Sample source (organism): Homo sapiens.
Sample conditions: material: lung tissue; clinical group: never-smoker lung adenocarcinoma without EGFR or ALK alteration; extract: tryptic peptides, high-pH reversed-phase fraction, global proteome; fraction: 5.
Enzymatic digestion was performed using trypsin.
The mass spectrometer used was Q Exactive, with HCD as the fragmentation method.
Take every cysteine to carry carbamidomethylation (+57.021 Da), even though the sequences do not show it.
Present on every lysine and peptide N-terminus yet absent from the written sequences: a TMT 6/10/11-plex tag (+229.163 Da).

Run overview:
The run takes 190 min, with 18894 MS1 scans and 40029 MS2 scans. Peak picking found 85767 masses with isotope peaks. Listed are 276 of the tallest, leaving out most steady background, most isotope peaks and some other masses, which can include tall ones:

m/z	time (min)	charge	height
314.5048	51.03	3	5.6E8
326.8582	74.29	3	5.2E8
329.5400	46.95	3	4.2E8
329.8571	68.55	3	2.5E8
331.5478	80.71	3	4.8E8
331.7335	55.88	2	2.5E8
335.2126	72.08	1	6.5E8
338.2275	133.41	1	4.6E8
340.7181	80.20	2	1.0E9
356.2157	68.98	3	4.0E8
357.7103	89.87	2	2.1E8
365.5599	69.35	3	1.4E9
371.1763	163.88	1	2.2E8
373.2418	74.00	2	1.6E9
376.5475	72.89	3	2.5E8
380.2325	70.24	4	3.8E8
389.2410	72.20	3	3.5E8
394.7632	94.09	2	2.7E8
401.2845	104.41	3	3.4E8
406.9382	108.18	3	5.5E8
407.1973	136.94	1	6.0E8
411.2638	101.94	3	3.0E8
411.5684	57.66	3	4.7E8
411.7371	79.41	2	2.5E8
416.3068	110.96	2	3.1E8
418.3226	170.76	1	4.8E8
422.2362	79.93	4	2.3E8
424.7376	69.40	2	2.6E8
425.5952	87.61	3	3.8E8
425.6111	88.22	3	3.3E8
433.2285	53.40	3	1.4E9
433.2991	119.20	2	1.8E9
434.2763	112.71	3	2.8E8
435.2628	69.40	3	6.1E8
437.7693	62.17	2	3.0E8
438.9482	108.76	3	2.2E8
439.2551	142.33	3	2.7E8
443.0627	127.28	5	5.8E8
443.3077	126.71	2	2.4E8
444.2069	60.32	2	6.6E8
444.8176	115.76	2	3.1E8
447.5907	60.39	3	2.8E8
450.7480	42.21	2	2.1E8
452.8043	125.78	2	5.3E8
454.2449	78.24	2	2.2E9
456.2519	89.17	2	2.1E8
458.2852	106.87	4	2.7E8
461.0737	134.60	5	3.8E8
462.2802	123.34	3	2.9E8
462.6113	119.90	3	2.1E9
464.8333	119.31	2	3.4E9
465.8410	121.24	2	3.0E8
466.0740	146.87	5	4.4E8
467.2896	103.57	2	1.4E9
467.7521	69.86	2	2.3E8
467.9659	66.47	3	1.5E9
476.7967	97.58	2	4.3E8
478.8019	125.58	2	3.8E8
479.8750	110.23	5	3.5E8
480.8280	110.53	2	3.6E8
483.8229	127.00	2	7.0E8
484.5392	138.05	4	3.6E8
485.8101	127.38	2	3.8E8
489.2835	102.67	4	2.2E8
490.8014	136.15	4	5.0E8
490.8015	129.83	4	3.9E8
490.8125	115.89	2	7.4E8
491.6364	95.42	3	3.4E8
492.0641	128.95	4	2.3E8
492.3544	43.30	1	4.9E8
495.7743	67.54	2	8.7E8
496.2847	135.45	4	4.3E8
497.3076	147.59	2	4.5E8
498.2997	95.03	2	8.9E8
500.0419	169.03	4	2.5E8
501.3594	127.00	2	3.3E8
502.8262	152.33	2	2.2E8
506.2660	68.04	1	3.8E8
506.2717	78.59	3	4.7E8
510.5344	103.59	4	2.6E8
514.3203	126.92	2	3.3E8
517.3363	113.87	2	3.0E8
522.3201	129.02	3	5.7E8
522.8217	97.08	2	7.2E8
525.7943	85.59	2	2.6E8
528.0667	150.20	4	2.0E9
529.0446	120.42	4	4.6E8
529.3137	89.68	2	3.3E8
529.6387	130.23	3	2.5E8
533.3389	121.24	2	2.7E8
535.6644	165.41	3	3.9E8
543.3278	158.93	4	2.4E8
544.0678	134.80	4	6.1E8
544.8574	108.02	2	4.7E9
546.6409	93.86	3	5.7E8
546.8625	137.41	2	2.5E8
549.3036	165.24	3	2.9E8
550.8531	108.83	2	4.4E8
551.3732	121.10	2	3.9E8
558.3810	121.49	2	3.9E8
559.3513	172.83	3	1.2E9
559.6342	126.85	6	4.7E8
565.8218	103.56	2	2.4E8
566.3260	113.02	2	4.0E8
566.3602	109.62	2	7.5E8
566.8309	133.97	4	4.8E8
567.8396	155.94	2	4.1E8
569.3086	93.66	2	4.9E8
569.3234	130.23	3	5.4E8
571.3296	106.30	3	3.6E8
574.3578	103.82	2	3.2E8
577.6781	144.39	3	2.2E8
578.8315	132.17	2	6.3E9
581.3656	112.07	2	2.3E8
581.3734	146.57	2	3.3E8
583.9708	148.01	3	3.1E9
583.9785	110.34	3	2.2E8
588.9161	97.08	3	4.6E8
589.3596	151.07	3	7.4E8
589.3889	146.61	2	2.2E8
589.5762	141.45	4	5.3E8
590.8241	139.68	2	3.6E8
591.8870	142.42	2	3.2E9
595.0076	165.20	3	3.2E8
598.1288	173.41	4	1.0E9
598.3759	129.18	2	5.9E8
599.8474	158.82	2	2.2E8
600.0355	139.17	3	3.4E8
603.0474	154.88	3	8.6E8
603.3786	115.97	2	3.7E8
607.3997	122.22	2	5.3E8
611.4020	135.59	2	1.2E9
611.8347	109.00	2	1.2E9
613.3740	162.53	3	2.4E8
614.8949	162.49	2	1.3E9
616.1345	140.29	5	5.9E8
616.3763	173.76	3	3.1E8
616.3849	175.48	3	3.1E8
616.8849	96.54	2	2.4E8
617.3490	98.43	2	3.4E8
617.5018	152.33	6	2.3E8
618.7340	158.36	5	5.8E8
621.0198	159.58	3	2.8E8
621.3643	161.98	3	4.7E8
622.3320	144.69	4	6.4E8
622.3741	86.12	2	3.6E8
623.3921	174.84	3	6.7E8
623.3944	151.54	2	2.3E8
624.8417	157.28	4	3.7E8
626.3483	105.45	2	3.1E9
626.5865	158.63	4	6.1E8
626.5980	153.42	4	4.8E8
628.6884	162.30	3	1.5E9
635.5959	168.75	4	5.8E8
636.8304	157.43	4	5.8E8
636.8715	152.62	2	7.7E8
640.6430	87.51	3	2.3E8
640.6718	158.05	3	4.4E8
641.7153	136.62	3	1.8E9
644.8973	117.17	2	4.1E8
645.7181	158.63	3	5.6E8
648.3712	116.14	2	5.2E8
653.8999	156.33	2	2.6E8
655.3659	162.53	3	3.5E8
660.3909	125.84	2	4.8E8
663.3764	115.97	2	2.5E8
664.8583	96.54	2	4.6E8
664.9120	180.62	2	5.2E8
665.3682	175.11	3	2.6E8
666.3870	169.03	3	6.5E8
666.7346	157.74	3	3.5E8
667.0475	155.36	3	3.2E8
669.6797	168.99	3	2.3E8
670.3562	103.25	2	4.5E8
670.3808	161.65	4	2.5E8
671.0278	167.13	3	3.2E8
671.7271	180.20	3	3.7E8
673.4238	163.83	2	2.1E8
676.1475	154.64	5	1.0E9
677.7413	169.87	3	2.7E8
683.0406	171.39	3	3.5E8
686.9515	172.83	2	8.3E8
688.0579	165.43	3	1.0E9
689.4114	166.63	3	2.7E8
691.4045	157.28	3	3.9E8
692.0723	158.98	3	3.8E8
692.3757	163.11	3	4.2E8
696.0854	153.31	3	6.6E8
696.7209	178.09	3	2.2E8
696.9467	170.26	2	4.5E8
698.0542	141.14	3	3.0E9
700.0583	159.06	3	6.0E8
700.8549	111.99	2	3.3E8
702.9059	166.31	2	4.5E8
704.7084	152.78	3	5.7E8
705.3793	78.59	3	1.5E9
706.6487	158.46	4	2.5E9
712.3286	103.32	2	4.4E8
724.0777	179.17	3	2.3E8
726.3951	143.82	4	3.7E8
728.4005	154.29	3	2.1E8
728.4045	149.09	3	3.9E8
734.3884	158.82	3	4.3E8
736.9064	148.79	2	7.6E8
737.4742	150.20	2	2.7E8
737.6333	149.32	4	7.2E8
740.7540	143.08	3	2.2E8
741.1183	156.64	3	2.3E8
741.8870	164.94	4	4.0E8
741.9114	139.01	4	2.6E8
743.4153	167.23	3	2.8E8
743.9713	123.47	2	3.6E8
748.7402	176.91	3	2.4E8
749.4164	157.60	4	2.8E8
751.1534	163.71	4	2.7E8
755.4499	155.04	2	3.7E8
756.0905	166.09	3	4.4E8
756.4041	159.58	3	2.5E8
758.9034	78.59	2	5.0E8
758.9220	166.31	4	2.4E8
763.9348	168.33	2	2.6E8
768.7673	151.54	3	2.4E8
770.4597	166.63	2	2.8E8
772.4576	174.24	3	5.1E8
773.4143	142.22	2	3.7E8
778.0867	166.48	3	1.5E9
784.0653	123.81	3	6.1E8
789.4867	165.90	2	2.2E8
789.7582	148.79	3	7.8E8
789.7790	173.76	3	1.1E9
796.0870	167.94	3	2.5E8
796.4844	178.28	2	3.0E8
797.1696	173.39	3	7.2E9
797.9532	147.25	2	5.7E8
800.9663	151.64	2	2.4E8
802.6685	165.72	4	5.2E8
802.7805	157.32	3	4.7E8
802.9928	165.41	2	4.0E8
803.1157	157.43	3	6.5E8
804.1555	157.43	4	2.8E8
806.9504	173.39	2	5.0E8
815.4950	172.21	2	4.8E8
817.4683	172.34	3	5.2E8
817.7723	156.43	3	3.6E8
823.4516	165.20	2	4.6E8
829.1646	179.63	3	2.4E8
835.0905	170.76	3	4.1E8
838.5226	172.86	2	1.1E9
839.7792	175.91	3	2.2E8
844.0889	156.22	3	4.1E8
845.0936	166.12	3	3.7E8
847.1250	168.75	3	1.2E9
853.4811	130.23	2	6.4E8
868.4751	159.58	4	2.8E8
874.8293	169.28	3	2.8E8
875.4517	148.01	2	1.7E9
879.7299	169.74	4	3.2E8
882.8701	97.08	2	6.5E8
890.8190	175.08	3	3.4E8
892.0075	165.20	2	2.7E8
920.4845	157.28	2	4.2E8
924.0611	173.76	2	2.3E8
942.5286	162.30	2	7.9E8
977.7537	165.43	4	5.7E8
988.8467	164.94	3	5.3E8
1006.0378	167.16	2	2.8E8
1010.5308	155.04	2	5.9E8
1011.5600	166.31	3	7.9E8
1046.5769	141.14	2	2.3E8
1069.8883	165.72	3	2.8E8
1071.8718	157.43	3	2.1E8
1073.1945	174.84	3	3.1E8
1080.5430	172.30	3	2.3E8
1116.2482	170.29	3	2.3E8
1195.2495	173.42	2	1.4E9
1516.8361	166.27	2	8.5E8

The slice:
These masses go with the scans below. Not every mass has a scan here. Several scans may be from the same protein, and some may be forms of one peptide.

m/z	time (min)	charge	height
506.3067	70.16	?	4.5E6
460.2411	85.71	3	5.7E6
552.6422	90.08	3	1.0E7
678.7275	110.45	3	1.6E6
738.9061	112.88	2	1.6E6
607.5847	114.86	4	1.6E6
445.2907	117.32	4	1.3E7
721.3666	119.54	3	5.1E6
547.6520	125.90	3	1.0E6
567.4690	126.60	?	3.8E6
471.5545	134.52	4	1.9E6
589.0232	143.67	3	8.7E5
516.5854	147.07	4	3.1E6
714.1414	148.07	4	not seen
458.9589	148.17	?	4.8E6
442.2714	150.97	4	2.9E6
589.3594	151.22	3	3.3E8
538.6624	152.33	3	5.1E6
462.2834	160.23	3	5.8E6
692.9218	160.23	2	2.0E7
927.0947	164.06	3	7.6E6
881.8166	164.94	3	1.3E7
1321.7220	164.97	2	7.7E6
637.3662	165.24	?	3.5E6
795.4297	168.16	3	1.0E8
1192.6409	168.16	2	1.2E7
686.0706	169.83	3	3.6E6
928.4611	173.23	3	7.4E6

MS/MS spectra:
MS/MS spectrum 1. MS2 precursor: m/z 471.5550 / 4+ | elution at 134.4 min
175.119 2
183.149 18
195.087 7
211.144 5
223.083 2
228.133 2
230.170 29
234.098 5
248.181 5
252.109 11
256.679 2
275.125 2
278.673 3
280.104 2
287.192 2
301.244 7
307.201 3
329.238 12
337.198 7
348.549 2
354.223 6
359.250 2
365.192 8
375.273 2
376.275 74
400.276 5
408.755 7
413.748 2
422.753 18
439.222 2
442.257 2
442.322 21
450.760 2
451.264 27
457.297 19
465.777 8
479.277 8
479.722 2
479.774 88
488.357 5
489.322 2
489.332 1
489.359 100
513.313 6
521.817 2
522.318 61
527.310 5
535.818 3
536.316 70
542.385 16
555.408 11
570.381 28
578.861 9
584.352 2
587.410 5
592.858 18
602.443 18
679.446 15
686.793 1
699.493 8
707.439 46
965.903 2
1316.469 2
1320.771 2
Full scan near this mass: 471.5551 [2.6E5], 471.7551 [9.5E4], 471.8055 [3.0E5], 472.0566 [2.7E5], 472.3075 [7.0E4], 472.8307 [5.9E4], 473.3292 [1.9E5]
Peptide matches: {"GIGIHHGGLLPILK": "99%"}
Source protein: Exosome RNA helicase MTR4 (MTREX, P42285)
Peak identities:
int LP-CO	183.149
int HG	195.087
int LP	211.144
int GGL	228.133
whole tag	230.170
int HGG	252.109
int HH	275.125
b1+	287.192
b5++	354.223
y1-NH3+	359.250
int HGGL	365.192
y1+	376.275
b2+	400.276
b6-H2O++	413.748
b6++	422.753
b7-H2O++	442.257
b7++	451.264
b3+	457.297
b8++	479.774
y2+	489.359
b9-H2O++	527.310
b9++	536.316
a4+	542.385
b4+	570.381
b10++	592.858
y3+	602.443
a5+	679.446
y4+	699.493
b5+	707.439

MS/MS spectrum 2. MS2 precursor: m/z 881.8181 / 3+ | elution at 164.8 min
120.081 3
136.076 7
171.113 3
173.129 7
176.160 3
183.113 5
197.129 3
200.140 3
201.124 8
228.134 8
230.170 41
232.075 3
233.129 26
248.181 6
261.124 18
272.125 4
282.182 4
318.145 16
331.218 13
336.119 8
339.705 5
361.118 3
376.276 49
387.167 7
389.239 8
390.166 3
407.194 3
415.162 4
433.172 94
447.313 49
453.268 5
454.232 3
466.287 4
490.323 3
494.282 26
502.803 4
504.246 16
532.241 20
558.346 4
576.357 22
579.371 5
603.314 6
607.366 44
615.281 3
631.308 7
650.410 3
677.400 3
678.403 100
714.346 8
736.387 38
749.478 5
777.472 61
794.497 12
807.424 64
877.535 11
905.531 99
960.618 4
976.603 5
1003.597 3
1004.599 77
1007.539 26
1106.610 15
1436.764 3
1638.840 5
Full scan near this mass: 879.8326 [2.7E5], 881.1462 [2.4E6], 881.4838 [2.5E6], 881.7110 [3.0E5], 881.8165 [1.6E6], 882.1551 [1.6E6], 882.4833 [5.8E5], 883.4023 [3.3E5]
Peptide matches: {"TYLAVQVPYGDVVTVACEAK picked at isotope +2": "99%"}
Source protein: Matrix-remodeling-associated protein 5 (MXRA5, Q9NR99)
Peak identities:
Imm-Y	136.076
int AV	171.113
int VT-CO	173.129
int VT-H2O	183.113
int VP	197.129
int VQ-CO	200.140
int VT	201.124
int VQ	228.134
whole tag	230.170
int AC	232.075
int PY-CO	233.129
int PY	261.124
int GDV	272.125
int PYG	318.145
b1+	331.218
int YGD	336.119
int ACE	361.118
y1+	376.276
int PYGD	433.172
y2+	447.313
a2+	466.287
b2+	494.282
int PYGDV	532.241
y3-H2O+	558.346
y3+	576.357
a3+	579.371
b3+	607.366
int PYGDVV	631.308
a4+	650.410
b4+	678.403
y4+	736.387
a5+	749.478
b5+	777.472
y5+	807.424
a6+	877.535
b6+	905.531
a7+	976.603
b7+	1004.599
y7+	1007.539
y8+	1106.610
b11+	1436.764

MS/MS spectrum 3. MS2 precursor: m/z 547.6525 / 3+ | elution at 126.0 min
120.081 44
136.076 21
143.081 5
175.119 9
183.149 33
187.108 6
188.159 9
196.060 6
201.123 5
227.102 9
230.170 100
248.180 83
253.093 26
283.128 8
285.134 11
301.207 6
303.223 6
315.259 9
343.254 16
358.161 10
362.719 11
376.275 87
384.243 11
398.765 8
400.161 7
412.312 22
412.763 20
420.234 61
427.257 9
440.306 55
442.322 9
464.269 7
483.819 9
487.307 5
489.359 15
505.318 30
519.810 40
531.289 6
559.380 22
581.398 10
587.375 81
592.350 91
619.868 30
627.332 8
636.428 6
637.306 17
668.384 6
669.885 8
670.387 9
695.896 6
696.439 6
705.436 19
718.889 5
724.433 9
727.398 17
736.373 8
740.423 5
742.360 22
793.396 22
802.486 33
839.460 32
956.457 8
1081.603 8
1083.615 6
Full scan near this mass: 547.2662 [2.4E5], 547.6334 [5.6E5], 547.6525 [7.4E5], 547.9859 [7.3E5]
Peptide matches: {"PIFHDPISEK": "99%"}
Source protein: Matrix-remodeling-associated protein 5 (MXRA5, Q9NR99)
Peak identities:
Imm-F	120.081
int IS	201.123
whole tag	230.170
int HD	253.093
int FH	285.134
b4++	362.719
y1+	376.275
int FHD	400.161
a2+	412.312
b5++	420.234
b2+	440.306
y2-H2O+	487.307
y2+	505.318
a3+	559.380
b3+	587.375
y3+	592.350
a4+	696.439
y4+	705.436
b4+	724.433
y5+	802.486
b5+	839.460

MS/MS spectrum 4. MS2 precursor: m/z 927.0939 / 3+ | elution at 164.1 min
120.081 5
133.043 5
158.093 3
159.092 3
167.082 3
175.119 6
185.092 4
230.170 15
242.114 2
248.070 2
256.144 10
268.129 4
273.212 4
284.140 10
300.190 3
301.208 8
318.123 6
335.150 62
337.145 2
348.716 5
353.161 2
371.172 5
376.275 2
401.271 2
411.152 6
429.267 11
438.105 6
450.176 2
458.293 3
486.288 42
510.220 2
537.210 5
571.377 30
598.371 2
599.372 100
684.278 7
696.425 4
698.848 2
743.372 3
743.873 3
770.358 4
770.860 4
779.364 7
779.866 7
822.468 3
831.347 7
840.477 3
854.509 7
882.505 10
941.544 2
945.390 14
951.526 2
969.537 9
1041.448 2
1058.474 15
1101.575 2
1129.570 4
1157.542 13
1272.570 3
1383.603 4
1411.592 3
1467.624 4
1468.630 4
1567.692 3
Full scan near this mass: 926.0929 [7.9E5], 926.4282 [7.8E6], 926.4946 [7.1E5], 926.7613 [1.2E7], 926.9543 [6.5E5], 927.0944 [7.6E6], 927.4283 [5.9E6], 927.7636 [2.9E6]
Peptide matches: {"AQGLPWSCTM(ox)EDVLNFFSDCR picked at isotope +1": "99%"}
Source protein: G-rich sequence factor 1 (GRSF1, Q12849)
Peak identities:
Imm-F	120.081
Imm-C(cam)	133.043
y1-NH3+	158.093
Imm-W	159.092
y1+	175.119
whole tag	230.170
int SC	248.070
int PW-CO	256.144
a1+	273.212
int PW	284.140
b1+	301.208
y2-NH3+	318.123
y2+	335.150
int PWS-H2O	353.161
int PWS	371.172
a2+	401.271
b2+	429.267
y3+	450.176
a3+	458.293
b3+	486.288
y4+	537.210
a4+	571.377
b4+	599.372
y5+	684.278
b5+	696.425
y6+	831.347
a6+	854.509
b6+	882.505
a7+	941.544
y7+	945.390
b7-H2O+	951.526
b7+	969.537
y8-NH3+	1041.448
y8+	1058.474
a8+	1101.575
b8+	1129.570
y9+	1157.542
y10+	1272.570
y11-H2O+	1383.603

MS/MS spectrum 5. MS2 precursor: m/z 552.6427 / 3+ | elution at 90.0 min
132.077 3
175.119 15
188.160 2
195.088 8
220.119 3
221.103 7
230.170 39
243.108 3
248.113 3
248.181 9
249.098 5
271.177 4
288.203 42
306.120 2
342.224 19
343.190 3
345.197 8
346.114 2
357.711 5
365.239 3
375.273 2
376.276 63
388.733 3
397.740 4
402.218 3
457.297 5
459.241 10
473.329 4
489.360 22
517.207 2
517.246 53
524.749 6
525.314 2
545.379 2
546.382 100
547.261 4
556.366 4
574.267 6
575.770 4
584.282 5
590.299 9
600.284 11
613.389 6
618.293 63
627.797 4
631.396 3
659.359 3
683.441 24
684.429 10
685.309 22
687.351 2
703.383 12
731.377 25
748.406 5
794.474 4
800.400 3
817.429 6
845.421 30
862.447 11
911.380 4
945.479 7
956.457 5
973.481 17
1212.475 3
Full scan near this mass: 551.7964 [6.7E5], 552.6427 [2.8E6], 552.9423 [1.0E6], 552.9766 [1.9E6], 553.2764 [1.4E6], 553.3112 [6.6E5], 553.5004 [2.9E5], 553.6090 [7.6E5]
Peptide matches: {"DGDTLNQHGIK": "99%"}
Source protein: Ubiquilin-4 (UBQLN4, Q9NRR5)
Peak identities:
int HG	195.088
whole tag	230.170
int NQ	243.108
y4++	342.224
b1+	345.197
y1+	376.276
y5-NH3++	397.740
b2+	402.218
y2+	489.360
b3+	517.246
y3+	546.382
b8-NH3++	547.261
b9-NH3++	575.770
b9++	584.282
a4+	590.299
b4-H2O+	600.284
b4+	618.293
y4+	683.441
a5+	703.383
b5+	731.377
y5-NH3+	794.474
a6+	817.429
b6+	845.421
a7+	945.479
b7-NH3+	956.457
b7+	973.481

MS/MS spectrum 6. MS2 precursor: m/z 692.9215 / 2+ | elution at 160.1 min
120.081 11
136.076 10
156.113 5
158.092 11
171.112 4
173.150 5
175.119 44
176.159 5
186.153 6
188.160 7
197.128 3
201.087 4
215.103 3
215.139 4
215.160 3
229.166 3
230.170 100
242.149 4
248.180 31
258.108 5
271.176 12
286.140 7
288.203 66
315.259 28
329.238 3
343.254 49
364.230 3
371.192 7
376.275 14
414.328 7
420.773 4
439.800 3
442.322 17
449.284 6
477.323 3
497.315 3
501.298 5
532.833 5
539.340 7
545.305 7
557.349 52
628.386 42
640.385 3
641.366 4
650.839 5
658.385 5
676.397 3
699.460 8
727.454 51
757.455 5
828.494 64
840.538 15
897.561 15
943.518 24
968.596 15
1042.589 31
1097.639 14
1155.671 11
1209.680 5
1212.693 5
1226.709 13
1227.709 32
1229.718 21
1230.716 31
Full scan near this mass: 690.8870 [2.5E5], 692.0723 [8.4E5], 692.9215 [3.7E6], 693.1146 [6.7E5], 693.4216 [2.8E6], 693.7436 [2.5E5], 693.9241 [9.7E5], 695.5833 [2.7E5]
Peptide matches: {"LVDAVLGAEIR": "99%"}
Source protein: Protein deacetylase HDAC6 (HDAC6, Q9UBN7)
Peak identities:
y1-NH3+	158.092
int AV	171.112
y1+	175.119
int AE	201.087
int VD	215.103
whole tag	230.170
int LGA	242.149
int GAE	258.108
y2-NH3+	271.176
int VDA	286.140
y2+	288.203
a1+	315.259
b1+	343.254
int LGAE	371.192
a2+	414.328
b2+	442.322
b3-H2O+	539.340
y5+	545.305
b3+	557.349
b4+	628.386
y6-NH3+	641.366
y6+	658.385
a5+	699.460
b5+	727.454
y7+	757.455
y8+	828.494
b6+	840.538
b7+	897.561
y9+	943.518
b8+	968.596
y10+	1042.589
b9+	1097.639

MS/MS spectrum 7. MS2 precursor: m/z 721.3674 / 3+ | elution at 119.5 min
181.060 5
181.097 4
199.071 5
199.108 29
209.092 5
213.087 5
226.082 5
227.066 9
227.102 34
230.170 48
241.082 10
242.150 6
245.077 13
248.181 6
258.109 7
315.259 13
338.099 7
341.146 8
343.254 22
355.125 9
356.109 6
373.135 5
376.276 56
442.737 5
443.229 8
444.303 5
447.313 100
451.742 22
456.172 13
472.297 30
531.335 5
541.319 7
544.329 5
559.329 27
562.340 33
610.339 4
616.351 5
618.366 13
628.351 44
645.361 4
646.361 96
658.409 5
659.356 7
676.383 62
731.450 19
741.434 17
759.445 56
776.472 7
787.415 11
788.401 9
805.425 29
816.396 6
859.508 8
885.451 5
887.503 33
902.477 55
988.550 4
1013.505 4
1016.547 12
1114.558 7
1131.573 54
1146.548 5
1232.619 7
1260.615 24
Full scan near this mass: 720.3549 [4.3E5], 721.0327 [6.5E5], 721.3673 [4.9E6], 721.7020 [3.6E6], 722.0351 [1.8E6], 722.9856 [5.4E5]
Peptide matches: {"IESSLQEDEPENDAK": "99%"}
Source protein: Complex I assembly factor TIMMDC1, mitochondrial (TIMMDC1, Q9NPL8)
Peak identities:
int EP-CO	199.108
int EP-H2O	209.092
int ED-H2O	227.066
int EP	227.102
whole tag	230.170
int LQ	242.150
int ED	245.077
int QE	258.109
a1+	315.259
int PEN	341.146
b1+	343.254
int QED-H2O	355.125
int QED	373.135
y1+	376.276
y6-H2O++	442.737
y6-NH3++	443.229
a2+	444.303
y2+	447.313
y6++	451.742
int PEND	456.172
b2+	472.297
a3+	531.335
b3-H2O+	541.319
y3-H2O+	544.329
b3+	559.329
y3+	562.340
a4+	618.366
b4-H2O+	628.351
b4+	646.361
y4-NH3+	659.356
y4+	676.383
a5+	731.450
b5-H2O+	741.434
b5+	759.445
y5-H2O+	787.415
y5-NH3+	788.401
y5+	805.425
a6+	859.508
y6-NH3+	885.451
b6+	887.503
y6+	902.477
a7+	988.550
y7-H2O+	1013.505
b7+	1016.547
b8+	1131.573
y8+	1146.548
a9+	1232.619
b9+	1260.615

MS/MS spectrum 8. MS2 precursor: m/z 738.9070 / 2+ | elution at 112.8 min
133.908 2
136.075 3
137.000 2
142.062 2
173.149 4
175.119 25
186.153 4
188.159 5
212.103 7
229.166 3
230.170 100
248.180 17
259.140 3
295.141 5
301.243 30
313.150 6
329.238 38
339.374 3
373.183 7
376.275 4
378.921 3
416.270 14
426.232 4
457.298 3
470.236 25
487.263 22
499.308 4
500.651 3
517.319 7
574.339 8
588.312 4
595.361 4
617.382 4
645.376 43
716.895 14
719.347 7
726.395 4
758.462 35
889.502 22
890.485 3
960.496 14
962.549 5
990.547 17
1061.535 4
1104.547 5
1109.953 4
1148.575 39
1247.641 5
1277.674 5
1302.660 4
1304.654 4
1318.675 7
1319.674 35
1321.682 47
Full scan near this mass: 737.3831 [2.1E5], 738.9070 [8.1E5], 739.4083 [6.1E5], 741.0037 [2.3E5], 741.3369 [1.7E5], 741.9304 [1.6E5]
Peptide matches: {"VSTGALMTPNTR": "99%"}
Source protein: Matrix-remodeling-associated protein 5 (MXRA5, Q9NR99)
Peak identities:
y1+	175.119
int PN	212.103
whole tag	230.170
y2-NH3+	259.140
int TPN-H2O	295.141
a1+	301.243
int TPN	313.150
b1+	329.238
y3-NH3+	373.183
b2+	416.270
y4-NH3+	470.236
y4+	487.263
b3-H2O+	499.308
b3+	517.319
b4+	574.339
y5+	588.312
a5+	617.382
b5+	645.376
y6+	719.347
b6+	758.462
b7+	889.502
y9+	960.496
a8+	962.549
b8+	990.547
y10+	1061.535
y11+	1148.575

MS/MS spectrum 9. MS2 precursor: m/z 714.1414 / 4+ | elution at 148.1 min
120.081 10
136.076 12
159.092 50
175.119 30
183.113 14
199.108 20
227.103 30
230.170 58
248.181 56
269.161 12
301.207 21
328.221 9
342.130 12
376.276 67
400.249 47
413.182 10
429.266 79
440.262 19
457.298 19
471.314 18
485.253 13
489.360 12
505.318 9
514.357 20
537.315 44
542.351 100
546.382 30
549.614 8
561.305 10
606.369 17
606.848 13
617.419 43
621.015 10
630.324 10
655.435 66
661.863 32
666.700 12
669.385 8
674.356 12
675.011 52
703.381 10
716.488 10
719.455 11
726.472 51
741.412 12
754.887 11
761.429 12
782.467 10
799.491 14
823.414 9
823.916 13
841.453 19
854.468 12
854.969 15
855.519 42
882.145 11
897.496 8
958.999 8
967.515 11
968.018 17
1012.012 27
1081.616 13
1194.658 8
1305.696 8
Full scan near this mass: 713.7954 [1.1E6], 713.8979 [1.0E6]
Peptide matches: {"AQILAEPEWVM(ox)QPSIDIQLNRR picked at isotope +1": "75%", "AQILAEPEW(ox)VMQPSIDIQLNRR picked at isotope +1": "10%"}
The site of the modification is ambiguous.
Source protein: Matrix-remodeling-associated protein 5 (MXRA5, Q9NR99)
Peak identities for the first candidate:
Imm-W	159.092
y1+	175.119
int EP-CO	199.108
int EP	227.103
whole tag	230.170
b1+	301.207
y6++	400.249
int PEW	413.182
b2+	429.266
a3+	514.357
b3+	542.351
b4+	655.435
y11-NH3++	661.863
y5-NH3+	669.385
b5+	726.472
y6-NH3+	782.467
y6+	799.491
b6+	855.519
y7-NH3+	897.496
b8+	1081.616
y10-NH3+	1194.658

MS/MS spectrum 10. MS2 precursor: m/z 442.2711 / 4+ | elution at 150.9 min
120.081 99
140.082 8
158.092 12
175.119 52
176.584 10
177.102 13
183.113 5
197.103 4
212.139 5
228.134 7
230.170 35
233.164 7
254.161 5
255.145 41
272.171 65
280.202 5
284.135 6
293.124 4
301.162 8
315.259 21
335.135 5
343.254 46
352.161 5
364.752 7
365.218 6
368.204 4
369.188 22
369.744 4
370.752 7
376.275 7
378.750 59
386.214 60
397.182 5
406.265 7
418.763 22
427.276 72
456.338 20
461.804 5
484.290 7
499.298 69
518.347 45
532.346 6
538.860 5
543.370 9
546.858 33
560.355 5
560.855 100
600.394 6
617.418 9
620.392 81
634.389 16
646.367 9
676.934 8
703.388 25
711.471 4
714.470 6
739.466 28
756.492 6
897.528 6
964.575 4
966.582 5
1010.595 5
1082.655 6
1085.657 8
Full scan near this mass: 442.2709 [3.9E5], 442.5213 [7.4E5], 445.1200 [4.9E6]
Peptide matches: {"ILSGRPPLGFLNPR": "99%"}
Source protein: Tripeptidyl-peptidase 1 (TPP1, O14773)
Peak identities:
Imm-F	120.081
y1-NH3+	158.092
y1+	175.119
int LN	228.134
whole tag	230.170
y2-H2O+	254.161
y2-NH3+	255.145
y2+	272.171
int SGR	301.162
a1+	315.259
b1+	343.254
int PPLG	365.218
y3-H2O+	368.204
y3-NH3+	369.188
b5-H2O++	369.744
b5++	378.750
y3+	386.214
b6-NH3++	418.763
b6++	427.276
b2+	456.338
y4+	499.298
b8++	532.346
b3+	543.370
b9++	560.855
b4+	600.394
b10++	634.389
y5+	646.367
y6+	703.388
b5-NH3+	739.466
b5+	756.492

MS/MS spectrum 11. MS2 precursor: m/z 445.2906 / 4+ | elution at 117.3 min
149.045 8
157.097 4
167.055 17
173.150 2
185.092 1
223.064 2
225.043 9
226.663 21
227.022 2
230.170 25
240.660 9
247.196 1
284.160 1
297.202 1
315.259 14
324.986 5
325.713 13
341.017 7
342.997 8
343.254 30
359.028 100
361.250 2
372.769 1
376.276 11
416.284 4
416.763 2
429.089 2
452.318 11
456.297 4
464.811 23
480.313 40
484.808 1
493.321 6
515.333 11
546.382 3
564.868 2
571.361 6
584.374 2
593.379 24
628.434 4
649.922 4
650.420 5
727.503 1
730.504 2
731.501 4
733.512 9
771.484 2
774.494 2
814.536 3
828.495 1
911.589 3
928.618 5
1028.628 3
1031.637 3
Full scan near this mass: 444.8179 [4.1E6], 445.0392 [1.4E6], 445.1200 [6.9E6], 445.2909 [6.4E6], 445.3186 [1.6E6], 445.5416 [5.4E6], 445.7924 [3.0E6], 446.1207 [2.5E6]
Peptide matches: {"LHLGVTPSVIRK": "99%"}
Source protein: Tripeptidyl-peptidase 1 (TPP1, O14773)
Peak identities:
int GV	157.097
int PS	185.092
whole tag	230.170
b2++	240.660
int PSV	284.160
b3++	297.202
a1+	315.259
b4++	325.713
b1+	343.254
y4++	372.769
y1+	376.276
y5++	416.284
b6-H2O++	416.763
a2+	452.318
y6-NH3++	456.297
y6++	464.811
b2+	480.313
y7++	515.333
y8++	564.868
y9-H2O++	584.374
y9++	593.379
y3-NH3+	628.434
y10++	649.922
b4+	650.420
y4-NH3+	727.503
y5-NH3+	814.536
y6-NH3+	911.589
y6+	928.618

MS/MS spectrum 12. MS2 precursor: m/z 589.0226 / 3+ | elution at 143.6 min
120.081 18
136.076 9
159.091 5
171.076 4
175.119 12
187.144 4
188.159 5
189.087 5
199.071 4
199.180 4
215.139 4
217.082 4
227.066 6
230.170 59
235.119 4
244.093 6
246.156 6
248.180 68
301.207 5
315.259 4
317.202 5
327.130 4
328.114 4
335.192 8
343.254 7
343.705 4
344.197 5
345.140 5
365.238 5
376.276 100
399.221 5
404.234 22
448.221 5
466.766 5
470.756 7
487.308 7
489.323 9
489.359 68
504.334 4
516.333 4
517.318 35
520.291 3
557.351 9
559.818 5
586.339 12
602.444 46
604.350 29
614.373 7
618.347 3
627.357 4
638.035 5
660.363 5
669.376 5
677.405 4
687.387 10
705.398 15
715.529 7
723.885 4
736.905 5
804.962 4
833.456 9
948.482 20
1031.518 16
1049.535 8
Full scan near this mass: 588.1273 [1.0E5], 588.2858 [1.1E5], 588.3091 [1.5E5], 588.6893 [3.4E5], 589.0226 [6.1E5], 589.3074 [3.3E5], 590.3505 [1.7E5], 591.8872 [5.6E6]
Peptide matches: {"SSLSTQDTLLIK picked at isotope +1": "99%"}
Source protein: Matrix-remodeling-associated protein 5 (MXRA5, Q9NR99)
Peak identities:
int ST-H2O	171.076
int TL-CO	187.144
int ST	189.087
int DT-H2O	199.071
int TL	215.139
int DT	217.082
whole tag	230.170
int QD	244.093
b1+	317.202
int TQD-H2O	327.130
int TQD	345.140
y1+	376.276
b2+	404.234
a3+	489.323
y2+	489.359
b3+	517.318
b4-H2O+	586.339
y3+	602.444
b4+	604.350
a5+	677.405
b5-H2O+	687.387
b5+	705.398
y4+	715.529
b6+	833.456
b7+	948.482
b8-H2O+	1031.518
b8+	1049.535

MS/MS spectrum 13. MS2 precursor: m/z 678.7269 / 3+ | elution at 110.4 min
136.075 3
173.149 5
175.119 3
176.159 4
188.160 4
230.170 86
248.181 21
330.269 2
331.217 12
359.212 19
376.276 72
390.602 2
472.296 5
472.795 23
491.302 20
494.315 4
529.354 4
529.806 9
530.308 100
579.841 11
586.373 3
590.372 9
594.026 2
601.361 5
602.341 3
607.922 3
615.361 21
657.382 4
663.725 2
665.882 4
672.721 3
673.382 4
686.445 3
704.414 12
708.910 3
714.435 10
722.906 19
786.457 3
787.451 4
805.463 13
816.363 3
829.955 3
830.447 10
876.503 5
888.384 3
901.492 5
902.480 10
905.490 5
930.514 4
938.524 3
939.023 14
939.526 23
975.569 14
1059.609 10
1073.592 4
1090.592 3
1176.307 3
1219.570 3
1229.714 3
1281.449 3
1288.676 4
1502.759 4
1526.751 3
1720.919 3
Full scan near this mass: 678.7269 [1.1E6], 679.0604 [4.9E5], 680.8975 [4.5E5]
Peptide matches: {"EIKDDVATNVDK": "99%"}
Source protein: Matrix-remodeling-associated protein 5 (MXRA5, Q9NR99)
Peak identities:
whole tag	230.170
a1+	331.217
b1+	359.212
y1+	376.276
b2+	472.296
b4++	472.795
y2+	491.302
b5++	530.308
b6++	579.841
int IKD	586.373
y3+	590.372
b7++	615.361
b8++	665.882
p-H2O+++	672.721
y4+	704.414
b9++	722.906
y5-H2O+	787.451
y5+	805.463
b11++	829.955
y6+	876.503
y7+	975.569
b5+	1059.609
y8+	1090.592
b7+	1229.714

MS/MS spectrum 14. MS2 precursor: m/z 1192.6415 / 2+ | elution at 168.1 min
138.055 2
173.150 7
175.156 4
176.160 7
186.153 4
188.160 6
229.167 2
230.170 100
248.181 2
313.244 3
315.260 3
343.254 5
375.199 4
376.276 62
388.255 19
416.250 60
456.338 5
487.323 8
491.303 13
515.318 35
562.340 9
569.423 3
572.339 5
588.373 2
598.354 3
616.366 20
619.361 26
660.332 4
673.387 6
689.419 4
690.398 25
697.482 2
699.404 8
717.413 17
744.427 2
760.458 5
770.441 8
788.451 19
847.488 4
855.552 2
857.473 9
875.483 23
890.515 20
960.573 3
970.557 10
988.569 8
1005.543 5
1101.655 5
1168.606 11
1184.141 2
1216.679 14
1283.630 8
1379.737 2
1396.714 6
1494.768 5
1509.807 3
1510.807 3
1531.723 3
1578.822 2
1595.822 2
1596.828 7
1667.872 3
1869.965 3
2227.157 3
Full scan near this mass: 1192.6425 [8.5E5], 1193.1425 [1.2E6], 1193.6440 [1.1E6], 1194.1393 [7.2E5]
Peptide matches: {"WVTTASLLDYDTVAGADK": "99%"}
Source protein: Splicing factor 3B subunit 3 (SF3B3, Q15393)
Peak identities:
whole tag	230.170
y1+	376.276
a1+	388.255
b1+	416.250
a2+	487.323
y2+	491.303
b2+	515.318
y3+	562.340
a3+	588.373
b3-H2O+	598.354
b3+	616.366
y4+	619.361
a4+	689.419
y5+	690.398
b4-H2O+	699.404
b4+	717.413
a5+	760.458
b5-H2O+	770.441
b5+	788.451
a6+	847.488
b6-H2O+	857.473
b6+	875.483
y7+	890.515
a7+	960.573
b7-H2O+	970.557
b7+	988.569
y8+	1005.543
b8+	1101.655
y9+	1168.606
b9+	1216.679
y10+	1283.630
b10+	1379.737
y11+	1396.714
b11+	1494.768
y12+	1509.807
y12+ iso1	1510.807
y13-H2O+	1578.822
b12+	1595.822
y13+	1596.828
y14+	1667.872
y16+	1869.965
Probable co-eluting peptide: ILLQGTPVAQMTEDAVDAER, charge 2, m/z 1193.63; its peaks: y3+ 375.199, b2+ 456.338, b3+ 569.423, y6+ 660.332, b4+ 697.482, b6+ 855.552

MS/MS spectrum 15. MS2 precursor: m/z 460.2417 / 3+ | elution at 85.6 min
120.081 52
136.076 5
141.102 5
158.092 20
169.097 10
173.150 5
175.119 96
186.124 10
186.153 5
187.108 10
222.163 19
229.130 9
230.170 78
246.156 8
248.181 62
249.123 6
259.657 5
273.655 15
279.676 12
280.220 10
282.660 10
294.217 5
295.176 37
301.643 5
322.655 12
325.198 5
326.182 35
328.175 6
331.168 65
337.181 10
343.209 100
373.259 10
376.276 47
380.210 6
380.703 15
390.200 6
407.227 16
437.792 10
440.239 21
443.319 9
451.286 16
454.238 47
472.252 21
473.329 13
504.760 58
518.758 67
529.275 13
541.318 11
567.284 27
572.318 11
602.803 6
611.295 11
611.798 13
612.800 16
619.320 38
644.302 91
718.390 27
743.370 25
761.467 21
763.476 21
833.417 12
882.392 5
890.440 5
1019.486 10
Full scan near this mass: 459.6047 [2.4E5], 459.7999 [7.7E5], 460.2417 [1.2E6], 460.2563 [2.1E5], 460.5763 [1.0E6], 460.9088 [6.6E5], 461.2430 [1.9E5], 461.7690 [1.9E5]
Peptide matches: {"CRDVFEPAR": "99%"}
Source protein: ADP-ribosylhydrolase ARH3 (ADPRS, Q9NX46)
Peak identities:
Imm-F	120.081
int PA-CO	141.102
y1-NH3+	158.092
int PA	169.097
y1+	175.119
y2-NH3+	229.130
whole tag	230.170
y2+	246.156
b2++	273.655
b3-NH3++	322.655
y3-H2O+	325.198
y3-NH3+	326.182
b3++	331.168
y3+	343.209
b4++	380.703
b1+	390.200
b5++	454.238
y4+	472.252
b6++	518.758
b2-NH3+	529.275
b7++	567.284
b8++	602.803
y5+	619.320
b3-NH3+	644.302
y6+	718.390
b4-NH3+	743.370
y7+	833.417
b5-NH3+	890.440
b6-NH3+	1019.486

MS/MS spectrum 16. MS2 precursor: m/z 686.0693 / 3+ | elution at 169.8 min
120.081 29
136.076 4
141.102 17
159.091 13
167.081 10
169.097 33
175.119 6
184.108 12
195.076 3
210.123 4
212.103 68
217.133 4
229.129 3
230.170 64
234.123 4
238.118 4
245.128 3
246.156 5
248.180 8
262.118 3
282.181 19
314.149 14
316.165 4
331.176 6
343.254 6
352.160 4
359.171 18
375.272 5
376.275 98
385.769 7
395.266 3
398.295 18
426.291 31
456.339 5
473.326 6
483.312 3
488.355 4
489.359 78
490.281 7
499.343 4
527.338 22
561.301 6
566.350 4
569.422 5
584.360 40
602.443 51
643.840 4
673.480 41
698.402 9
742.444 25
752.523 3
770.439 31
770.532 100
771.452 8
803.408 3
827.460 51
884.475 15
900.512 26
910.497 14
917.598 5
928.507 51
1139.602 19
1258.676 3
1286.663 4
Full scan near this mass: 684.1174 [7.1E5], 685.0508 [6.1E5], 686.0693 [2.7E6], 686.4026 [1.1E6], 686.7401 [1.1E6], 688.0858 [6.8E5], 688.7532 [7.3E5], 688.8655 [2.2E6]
Peptide matches: {"PVTGWGTPNFPALLK": "99%"}
Source protein: Tripeptidyl-peptidase 1 (TPP1, O14773)
Peak identities:
Imm-F	120.081
int PA-CO	141.102
Imm-W	159.091
int PA	169.097
int PN-CO	184.108
int PN	212.103
int FP-CO	217.133
whole tag	230.170
int NF-CO	234.123
int FP	245.128
int NF	262.118
int PAL	282.181
int FPA	316.165
int PNF	359.171
y1+	376.275
y5++	385.769
int PALL	395.266
a2+	398.295
b2+	426.291
y2+	489.359
a3+	499.343
b3+	527.338
b4-H2O+	566.350
b4+	584.360
y3+	602.443
y4+	673.480
a5+	742.444
b5+	770.439
y5+	770.532
b6+	827.460
a7+	900.512
b7-H2O+	910.497
y6+	917.598
b7+	928.507
b9+	1139.602
a10+	1258.676
b10+	1286.663

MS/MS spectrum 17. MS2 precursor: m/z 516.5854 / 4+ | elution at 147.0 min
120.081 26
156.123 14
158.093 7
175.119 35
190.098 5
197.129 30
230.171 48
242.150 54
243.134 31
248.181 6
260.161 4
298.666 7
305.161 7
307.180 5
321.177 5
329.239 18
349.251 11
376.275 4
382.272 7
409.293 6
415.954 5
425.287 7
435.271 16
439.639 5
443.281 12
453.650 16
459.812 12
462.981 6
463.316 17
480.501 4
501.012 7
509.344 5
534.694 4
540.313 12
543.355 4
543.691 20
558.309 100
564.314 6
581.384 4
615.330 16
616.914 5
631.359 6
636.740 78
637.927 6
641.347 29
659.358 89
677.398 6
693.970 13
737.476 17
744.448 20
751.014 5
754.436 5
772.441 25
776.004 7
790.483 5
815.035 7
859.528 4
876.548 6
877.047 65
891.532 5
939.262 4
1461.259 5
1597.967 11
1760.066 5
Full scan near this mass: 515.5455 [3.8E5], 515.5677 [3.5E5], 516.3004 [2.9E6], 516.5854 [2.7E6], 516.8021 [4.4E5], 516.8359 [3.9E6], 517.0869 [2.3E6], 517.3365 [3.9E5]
Peptide matches: {"EKKVTILELFR": "99%"}
Source protein: Solute carrier family 2, facilitated glucose transporter member 1 (SLC2A1, P11166)
Peak identities:
Imm-F	120.081
y1-NH3+	158.093
y1+	175.119
whole tag	230.171
y2-NH3+	305.161
b5+++	425.287
y3+	435.271
b6+++	462.981
b8+++	543.691
y4+	564.314
b9+++	581.384
y5+	677.398
b6++	693.970
y6+	790.483
b8++	815.035
y7+	891.532

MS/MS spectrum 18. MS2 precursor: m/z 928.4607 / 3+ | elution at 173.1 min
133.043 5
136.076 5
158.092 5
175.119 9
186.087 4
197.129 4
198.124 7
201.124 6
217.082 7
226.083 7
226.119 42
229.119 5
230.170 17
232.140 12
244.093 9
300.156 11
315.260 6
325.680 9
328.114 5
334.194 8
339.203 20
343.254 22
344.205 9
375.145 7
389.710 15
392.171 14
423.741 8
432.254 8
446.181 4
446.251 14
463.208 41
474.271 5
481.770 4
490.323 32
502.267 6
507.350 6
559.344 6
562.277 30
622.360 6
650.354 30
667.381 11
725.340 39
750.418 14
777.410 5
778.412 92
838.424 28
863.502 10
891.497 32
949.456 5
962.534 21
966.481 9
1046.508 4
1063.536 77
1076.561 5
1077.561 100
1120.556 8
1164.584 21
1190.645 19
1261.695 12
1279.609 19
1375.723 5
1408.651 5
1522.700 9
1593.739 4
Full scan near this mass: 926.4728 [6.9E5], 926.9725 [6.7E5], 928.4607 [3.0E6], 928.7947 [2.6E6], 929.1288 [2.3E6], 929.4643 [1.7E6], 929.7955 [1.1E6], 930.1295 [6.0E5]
Peptide matches: {"LFCQIADLANEDTPQLYVACGR": "99%"}
Source protein: Splicing factor 3B subunit 3 (SF3B3, Q15393)
Peak identities:
Imm-C(cam)	133.043
Imm-Y	136.076
y1-NH3+	158.092
y1+	175.119
int AN	186.087
int PQ-CO	198.124
int DL-CO	201.124
int DT	217.082
int NE-H2O	226.083
int PQ	226.119
int DL	229.119
whole tag	230.170
y2+	232.140
int NE	244.093
int IAD	300.156
a1+	315.260
int PQL	339.203
b1+	343.254
y3-NH3+	375.145
y3+	392.171
y4-NH3+	446.181
y4+	463.208
b2+	490.323
int PQLY	502.267
y5+	562.277
a3+	622.360
b3+	650.354
y6+	725.340
a4+	750.418
b4+	778.412
y7+	838.424
a5+	863.502
b5+	891.497
y8-NH3+	949.456
b6+	962.534
y8+	966.481
y9-NH3+	1046.508
y9+	1063.536
b7+	1077.561
y10+	1164.584
b8+	1190.645
y11+	1279.609
b10+	1375.723
y12+	1408.651
y13+	1522.700
y14+	1593.739

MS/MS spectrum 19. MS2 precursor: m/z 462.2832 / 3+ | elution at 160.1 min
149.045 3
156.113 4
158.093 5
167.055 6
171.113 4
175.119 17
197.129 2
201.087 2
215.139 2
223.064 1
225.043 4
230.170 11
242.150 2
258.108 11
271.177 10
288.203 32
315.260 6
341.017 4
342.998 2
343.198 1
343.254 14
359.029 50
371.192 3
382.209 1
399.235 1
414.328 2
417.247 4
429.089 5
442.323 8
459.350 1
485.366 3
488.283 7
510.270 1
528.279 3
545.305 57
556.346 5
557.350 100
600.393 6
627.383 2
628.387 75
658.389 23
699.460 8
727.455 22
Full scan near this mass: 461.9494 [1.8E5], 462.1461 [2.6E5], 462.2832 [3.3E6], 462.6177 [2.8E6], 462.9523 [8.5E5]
Same neutral mass as scan 6, at another charge and at about the same time. Recurring here: that scan's b2+, b3+, b4+, b5+, y1+, y2+, y5+ and y6+.
Peptide matches: {"LVDAVLGAEIR": "99%"}
Source protein: Protein deacetylase HDAC6 (HDAC6, Q9UBN7)
Peak identities:
y1-NH3+	158.093
int AV	171.113
y1+	175.119
int AE	201.087
whole tag	230.170
int LGA	242.150
int GAE	258.108
y2-NH3+	271.177
y2+	288.203
a1+	315.260
b1+	343.254
int LGAE	371.192
y3-H2O+	399.235
a2+	414.328
y3+	417.247
b2+	442.323
y4+	488.283
y5-NH3+	528.279
y5+	545.305
b3+	557.350
a4+	600.393
b4+	628.387
y6+	658.389
a5+	699.460
b5+	727.455

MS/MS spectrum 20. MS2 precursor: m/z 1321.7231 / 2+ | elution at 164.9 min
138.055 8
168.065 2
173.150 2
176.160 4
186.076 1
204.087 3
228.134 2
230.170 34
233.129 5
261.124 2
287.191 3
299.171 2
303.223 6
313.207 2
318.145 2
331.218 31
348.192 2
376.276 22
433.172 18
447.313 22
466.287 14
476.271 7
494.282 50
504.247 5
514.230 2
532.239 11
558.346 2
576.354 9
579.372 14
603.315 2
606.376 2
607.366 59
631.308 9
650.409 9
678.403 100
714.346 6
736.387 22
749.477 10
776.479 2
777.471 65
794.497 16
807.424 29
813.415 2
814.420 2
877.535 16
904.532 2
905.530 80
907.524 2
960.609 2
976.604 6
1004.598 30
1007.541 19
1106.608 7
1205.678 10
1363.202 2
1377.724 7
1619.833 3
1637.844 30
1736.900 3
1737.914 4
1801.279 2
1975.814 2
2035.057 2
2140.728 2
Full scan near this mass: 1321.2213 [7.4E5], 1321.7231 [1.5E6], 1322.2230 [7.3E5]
Peptide matches: {"TYLAVQVPYGDVVTVACEAK picked at isotope +1": "99%"}
Source protein: Matrix-remodeling-associated protein 5 (MXRA5, Q9NR99)
Peak identities:
int VQ	228.134
whole tag	230.170
int PY-CO	233.129
int PY	261.124
int AVQ	299.171
a1+	303.223
int PYG	318.145
b1+	331.218
int YLA	348.192
y1+	376.276
int PYGD	433.172
y2+	447.313
a2+	466.287
b2-H2O+	476.271
b2+	494.282
int PYGDV	532.239
y3-H2O+	558.346
y3+	576.354
a3+	579.372
b3+	607.366
int PYGDVV	631.308
a4+	650.409
b4+	678.403
y4+	736.387
a5+	749.477
b5+	777.471
y5+	807.424
a6+	877.535
b6+	905.530
a7+	976.604
b7+	1004.598
y7+	1007.541
y8+	1106.608
y9+	1205.678
y11+	1377.724
y13-H2O+	1619.833
y13+	1637.844
y14+	1736.900
y14+ iso1	1737.914
y17+	2035.057

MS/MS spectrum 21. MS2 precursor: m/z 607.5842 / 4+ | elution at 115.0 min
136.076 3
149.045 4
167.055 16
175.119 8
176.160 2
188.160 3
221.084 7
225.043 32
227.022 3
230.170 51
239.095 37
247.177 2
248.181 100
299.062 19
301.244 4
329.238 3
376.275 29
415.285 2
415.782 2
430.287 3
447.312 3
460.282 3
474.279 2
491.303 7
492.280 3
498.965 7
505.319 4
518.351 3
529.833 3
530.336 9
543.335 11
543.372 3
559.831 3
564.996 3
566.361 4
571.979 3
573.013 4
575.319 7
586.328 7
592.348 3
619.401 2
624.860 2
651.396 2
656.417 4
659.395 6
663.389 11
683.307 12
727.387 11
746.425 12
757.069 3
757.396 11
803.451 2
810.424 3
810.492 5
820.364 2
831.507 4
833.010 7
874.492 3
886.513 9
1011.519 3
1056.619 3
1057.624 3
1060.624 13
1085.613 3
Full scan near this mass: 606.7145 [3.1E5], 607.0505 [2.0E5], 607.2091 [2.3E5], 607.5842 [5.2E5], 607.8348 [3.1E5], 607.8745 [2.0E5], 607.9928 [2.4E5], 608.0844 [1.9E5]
Peptide matches: no confident match

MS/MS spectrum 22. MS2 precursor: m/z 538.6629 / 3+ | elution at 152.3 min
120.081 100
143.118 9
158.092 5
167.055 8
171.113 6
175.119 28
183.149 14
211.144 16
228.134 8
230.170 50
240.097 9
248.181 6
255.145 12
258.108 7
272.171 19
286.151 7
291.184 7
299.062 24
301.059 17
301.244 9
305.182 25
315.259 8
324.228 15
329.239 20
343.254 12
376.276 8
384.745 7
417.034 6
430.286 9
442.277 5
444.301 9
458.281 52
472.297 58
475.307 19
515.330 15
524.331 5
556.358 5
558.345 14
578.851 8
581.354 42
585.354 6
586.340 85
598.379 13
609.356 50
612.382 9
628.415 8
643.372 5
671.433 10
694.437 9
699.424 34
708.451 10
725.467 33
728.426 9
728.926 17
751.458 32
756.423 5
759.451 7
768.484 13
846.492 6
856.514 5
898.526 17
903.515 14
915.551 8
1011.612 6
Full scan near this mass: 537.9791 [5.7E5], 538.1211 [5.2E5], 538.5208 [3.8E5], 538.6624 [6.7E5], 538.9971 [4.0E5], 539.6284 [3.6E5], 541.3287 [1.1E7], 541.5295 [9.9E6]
Peptide matches: {"VEQLFGLGLRPR": "99%"}
Source protein: Activated CDC42 kinase 1 (TNK2, Q07912)
Peak identities:
Imm-F	120.081
int GL-CO	143.118
y1-NH3+	158.092
int GL	171.113
y1+	175.119
int GLG	228.134
whole tag	230.170
int EQ-H2O	240.097
y2-NH3+	255.145
int EQ	258.108
y2+	272.171
a1+	301.244
b1+	329.239
y7++	384.745
a2+	430.286
b2+	458.281
y4-NH3+	524.331
a3+	558.345
y10++	578.851
y5-NH3+	581.354
b3+	586.340
y5+	598.379
y11++	643.372
a4+	671.433
y6-NH3+	694.437
b4+	699.424
y7-NH3+	751.458
y7+	768.484
b5+	846.492
y8-NH3+	898.526
b6+	903.515
y8+	915.551
y9-NH3+	1011.612
Probable co-eluting peptide: IEHFMPLLVQR, charge 3, m/z 537.98; its peaks: b2+ 472.297, y4+ 515.330, b3+ 609.356, y5+ 628.415, y6+ 725.467, b4+ 756.423

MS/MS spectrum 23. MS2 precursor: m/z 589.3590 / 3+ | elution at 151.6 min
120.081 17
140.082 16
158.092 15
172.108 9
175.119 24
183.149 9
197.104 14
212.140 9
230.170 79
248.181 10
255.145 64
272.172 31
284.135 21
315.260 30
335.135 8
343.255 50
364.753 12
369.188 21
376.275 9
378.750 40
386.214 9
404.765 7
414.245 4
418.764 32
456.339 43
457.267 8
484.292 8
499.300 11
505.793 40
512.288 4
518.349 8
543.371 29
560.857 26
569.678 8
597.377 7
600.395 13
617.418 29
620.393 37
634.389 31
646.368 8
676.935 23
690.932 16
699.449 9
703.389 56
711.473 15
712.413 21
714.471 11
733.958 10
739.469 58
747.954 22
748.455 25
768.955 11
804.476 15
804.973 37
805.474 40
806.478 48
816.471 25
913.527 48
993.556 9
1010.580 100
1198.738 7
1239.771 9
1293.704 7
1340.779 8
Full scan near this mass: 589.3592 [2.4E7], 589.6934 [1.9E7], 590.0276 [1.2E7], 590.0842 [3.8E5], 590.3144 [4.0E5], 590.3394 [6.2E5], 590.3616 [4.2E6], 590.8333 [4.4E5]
The same neutral mass as scan 10, at another charge. Recurring here: scan 10's b9++, b10++, y1+, y2+, y3+, y4+, y5+ and y6+.
Peptide matches: {"ILSGRPPLGFLNPR": "99%"}
Source protein: Tripeptidyl-peptidase 1 (TPP1, O14773)
Peak identities:
Imm-F	120.081
y1-NH3+	158.092
y1+	175.119
whole tag	230.170
y2-NH3+	255.145
y2+	272.172
a1+	315.260
b1+	343.255
y3-NH3+	369.188
b5++	378.750
y3+	386.214
int LSGR	414.245
b6-NH3++	418.764
b2+	456.339
y8++	457.267
y4+	499.300
y9++	505.793
int PPLGF	512.288
b3+	543.371
b9++	560.857
b4+	600.395
b10++	634.389
y5+	646.368
b11++	690.932
y6+	703.389
y13++	712.413
b5-NH3+	739.469
b12++	747.954
b12++ iso1	748.455
y7+	816.471
y8+	913.527
y9-NH3+	993.556
y9+	1010.580
y12-NH3+	1293.704

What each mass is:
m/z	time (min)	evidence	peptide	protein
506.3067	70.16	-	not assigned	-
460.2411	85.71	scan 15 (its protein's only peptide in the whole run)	CRDVFEPAR	ADPRS (rests on one peptide)
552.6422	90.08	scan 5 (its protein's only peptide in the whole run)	DGDTLNQHGIK	UBQLN4 (rests on one peptide)
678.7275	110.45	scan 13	EIKDDVATNVDK	MXRA5
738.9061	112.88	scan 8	VSTGALMTPNTR	MXRA5
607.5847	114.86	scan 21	not assigned	-
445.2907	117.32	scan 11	LHLGVTPSVIRK	TPP1
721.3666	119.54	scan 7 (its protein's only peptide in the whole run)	IESSLQEDEPENDAK	TIMMDC1 (rests on one peptide)
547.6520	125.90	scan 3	PIFHDPISEK	MXRA5
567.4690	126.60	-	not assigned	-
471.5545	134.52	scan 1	GIGIHHGGLLPILK	MTREX
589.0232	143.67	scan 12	SSLSTQDTLLIK picked at isotope +1	MXRA5
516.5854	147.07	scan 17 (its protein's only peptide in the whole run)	EKKVTILELFR	SLC2A1 (rests on one peptide)
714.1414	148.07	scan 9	AQILAEPEWVM(ox)QPSIDIQLNRR picked at isotope +1 (site uncertain)	MXRA5
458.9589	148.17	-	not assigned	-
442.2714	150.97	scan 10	ILSGRPPLGFLNPR	TPP1
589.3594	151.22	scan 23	ILSGRPPLGFLNPR	TPP1
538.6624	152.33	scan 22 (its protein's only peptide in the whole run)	VEQLFGLGLRPR	TNK2 (rests on one peptide)
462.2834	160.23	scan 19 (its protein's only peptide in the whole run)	LVDAVLGAEIR	HDAC6 (rests on one peptide)
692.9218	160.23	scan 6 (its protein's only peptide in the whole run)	LVDAVLGAEIR	HDAC6 (rests on one peptide)
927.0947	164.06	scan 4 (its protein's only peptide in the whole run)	AQGLPWSCTM(ox)EDVLNFFSDCR picked at isotope +1	GRSF1 (rests on one peptide)
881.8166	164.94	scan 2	TYLAVQVPYGDVVTVACEAK picked at isotope +2	MXRA5
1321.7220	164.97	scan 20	TYLAVQVPYGDVVTVACEAK picked at isotope +1	MXRA5
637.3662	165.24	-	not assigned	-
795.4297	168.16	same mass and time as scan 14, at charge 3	WVTTASLLDYDTVAGADK	SF3B3
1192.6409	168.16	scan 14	WVTTASLLDYDTVAGADK	SF3B3
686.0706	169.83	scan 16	PVTGWGTPNFPALLK	TPP1
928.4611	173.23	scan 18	LFCQIADLANEDTPQLYVACGR	SF3B3

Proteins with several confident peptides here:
- Scans 2, 3, 8, 9, 12, 13 and 20: 6 peptides of Matrix-remodeling-associated protein 5 (MXRA5, Q9NR99). These scans cover residues 423-444, 1046-1057, 1325-1336, 1890-1901, 2352-2371 and 2542-2551 of its 2828 residues.
- Scans 10, 11, 16 and 23: 3 peptides of Tripeptidyl-peptidase 1 (TPP1, O14773). These scans cover residues 196-207, 493-506 and 544-558 of its 563 residues.
- Scans 14 and 18: 2 peptides of Splicing factor 3B subunit 3 (SF3B3, Q15393). These scans cover residues 408-429 and 1032-1049 of its 1217 residues.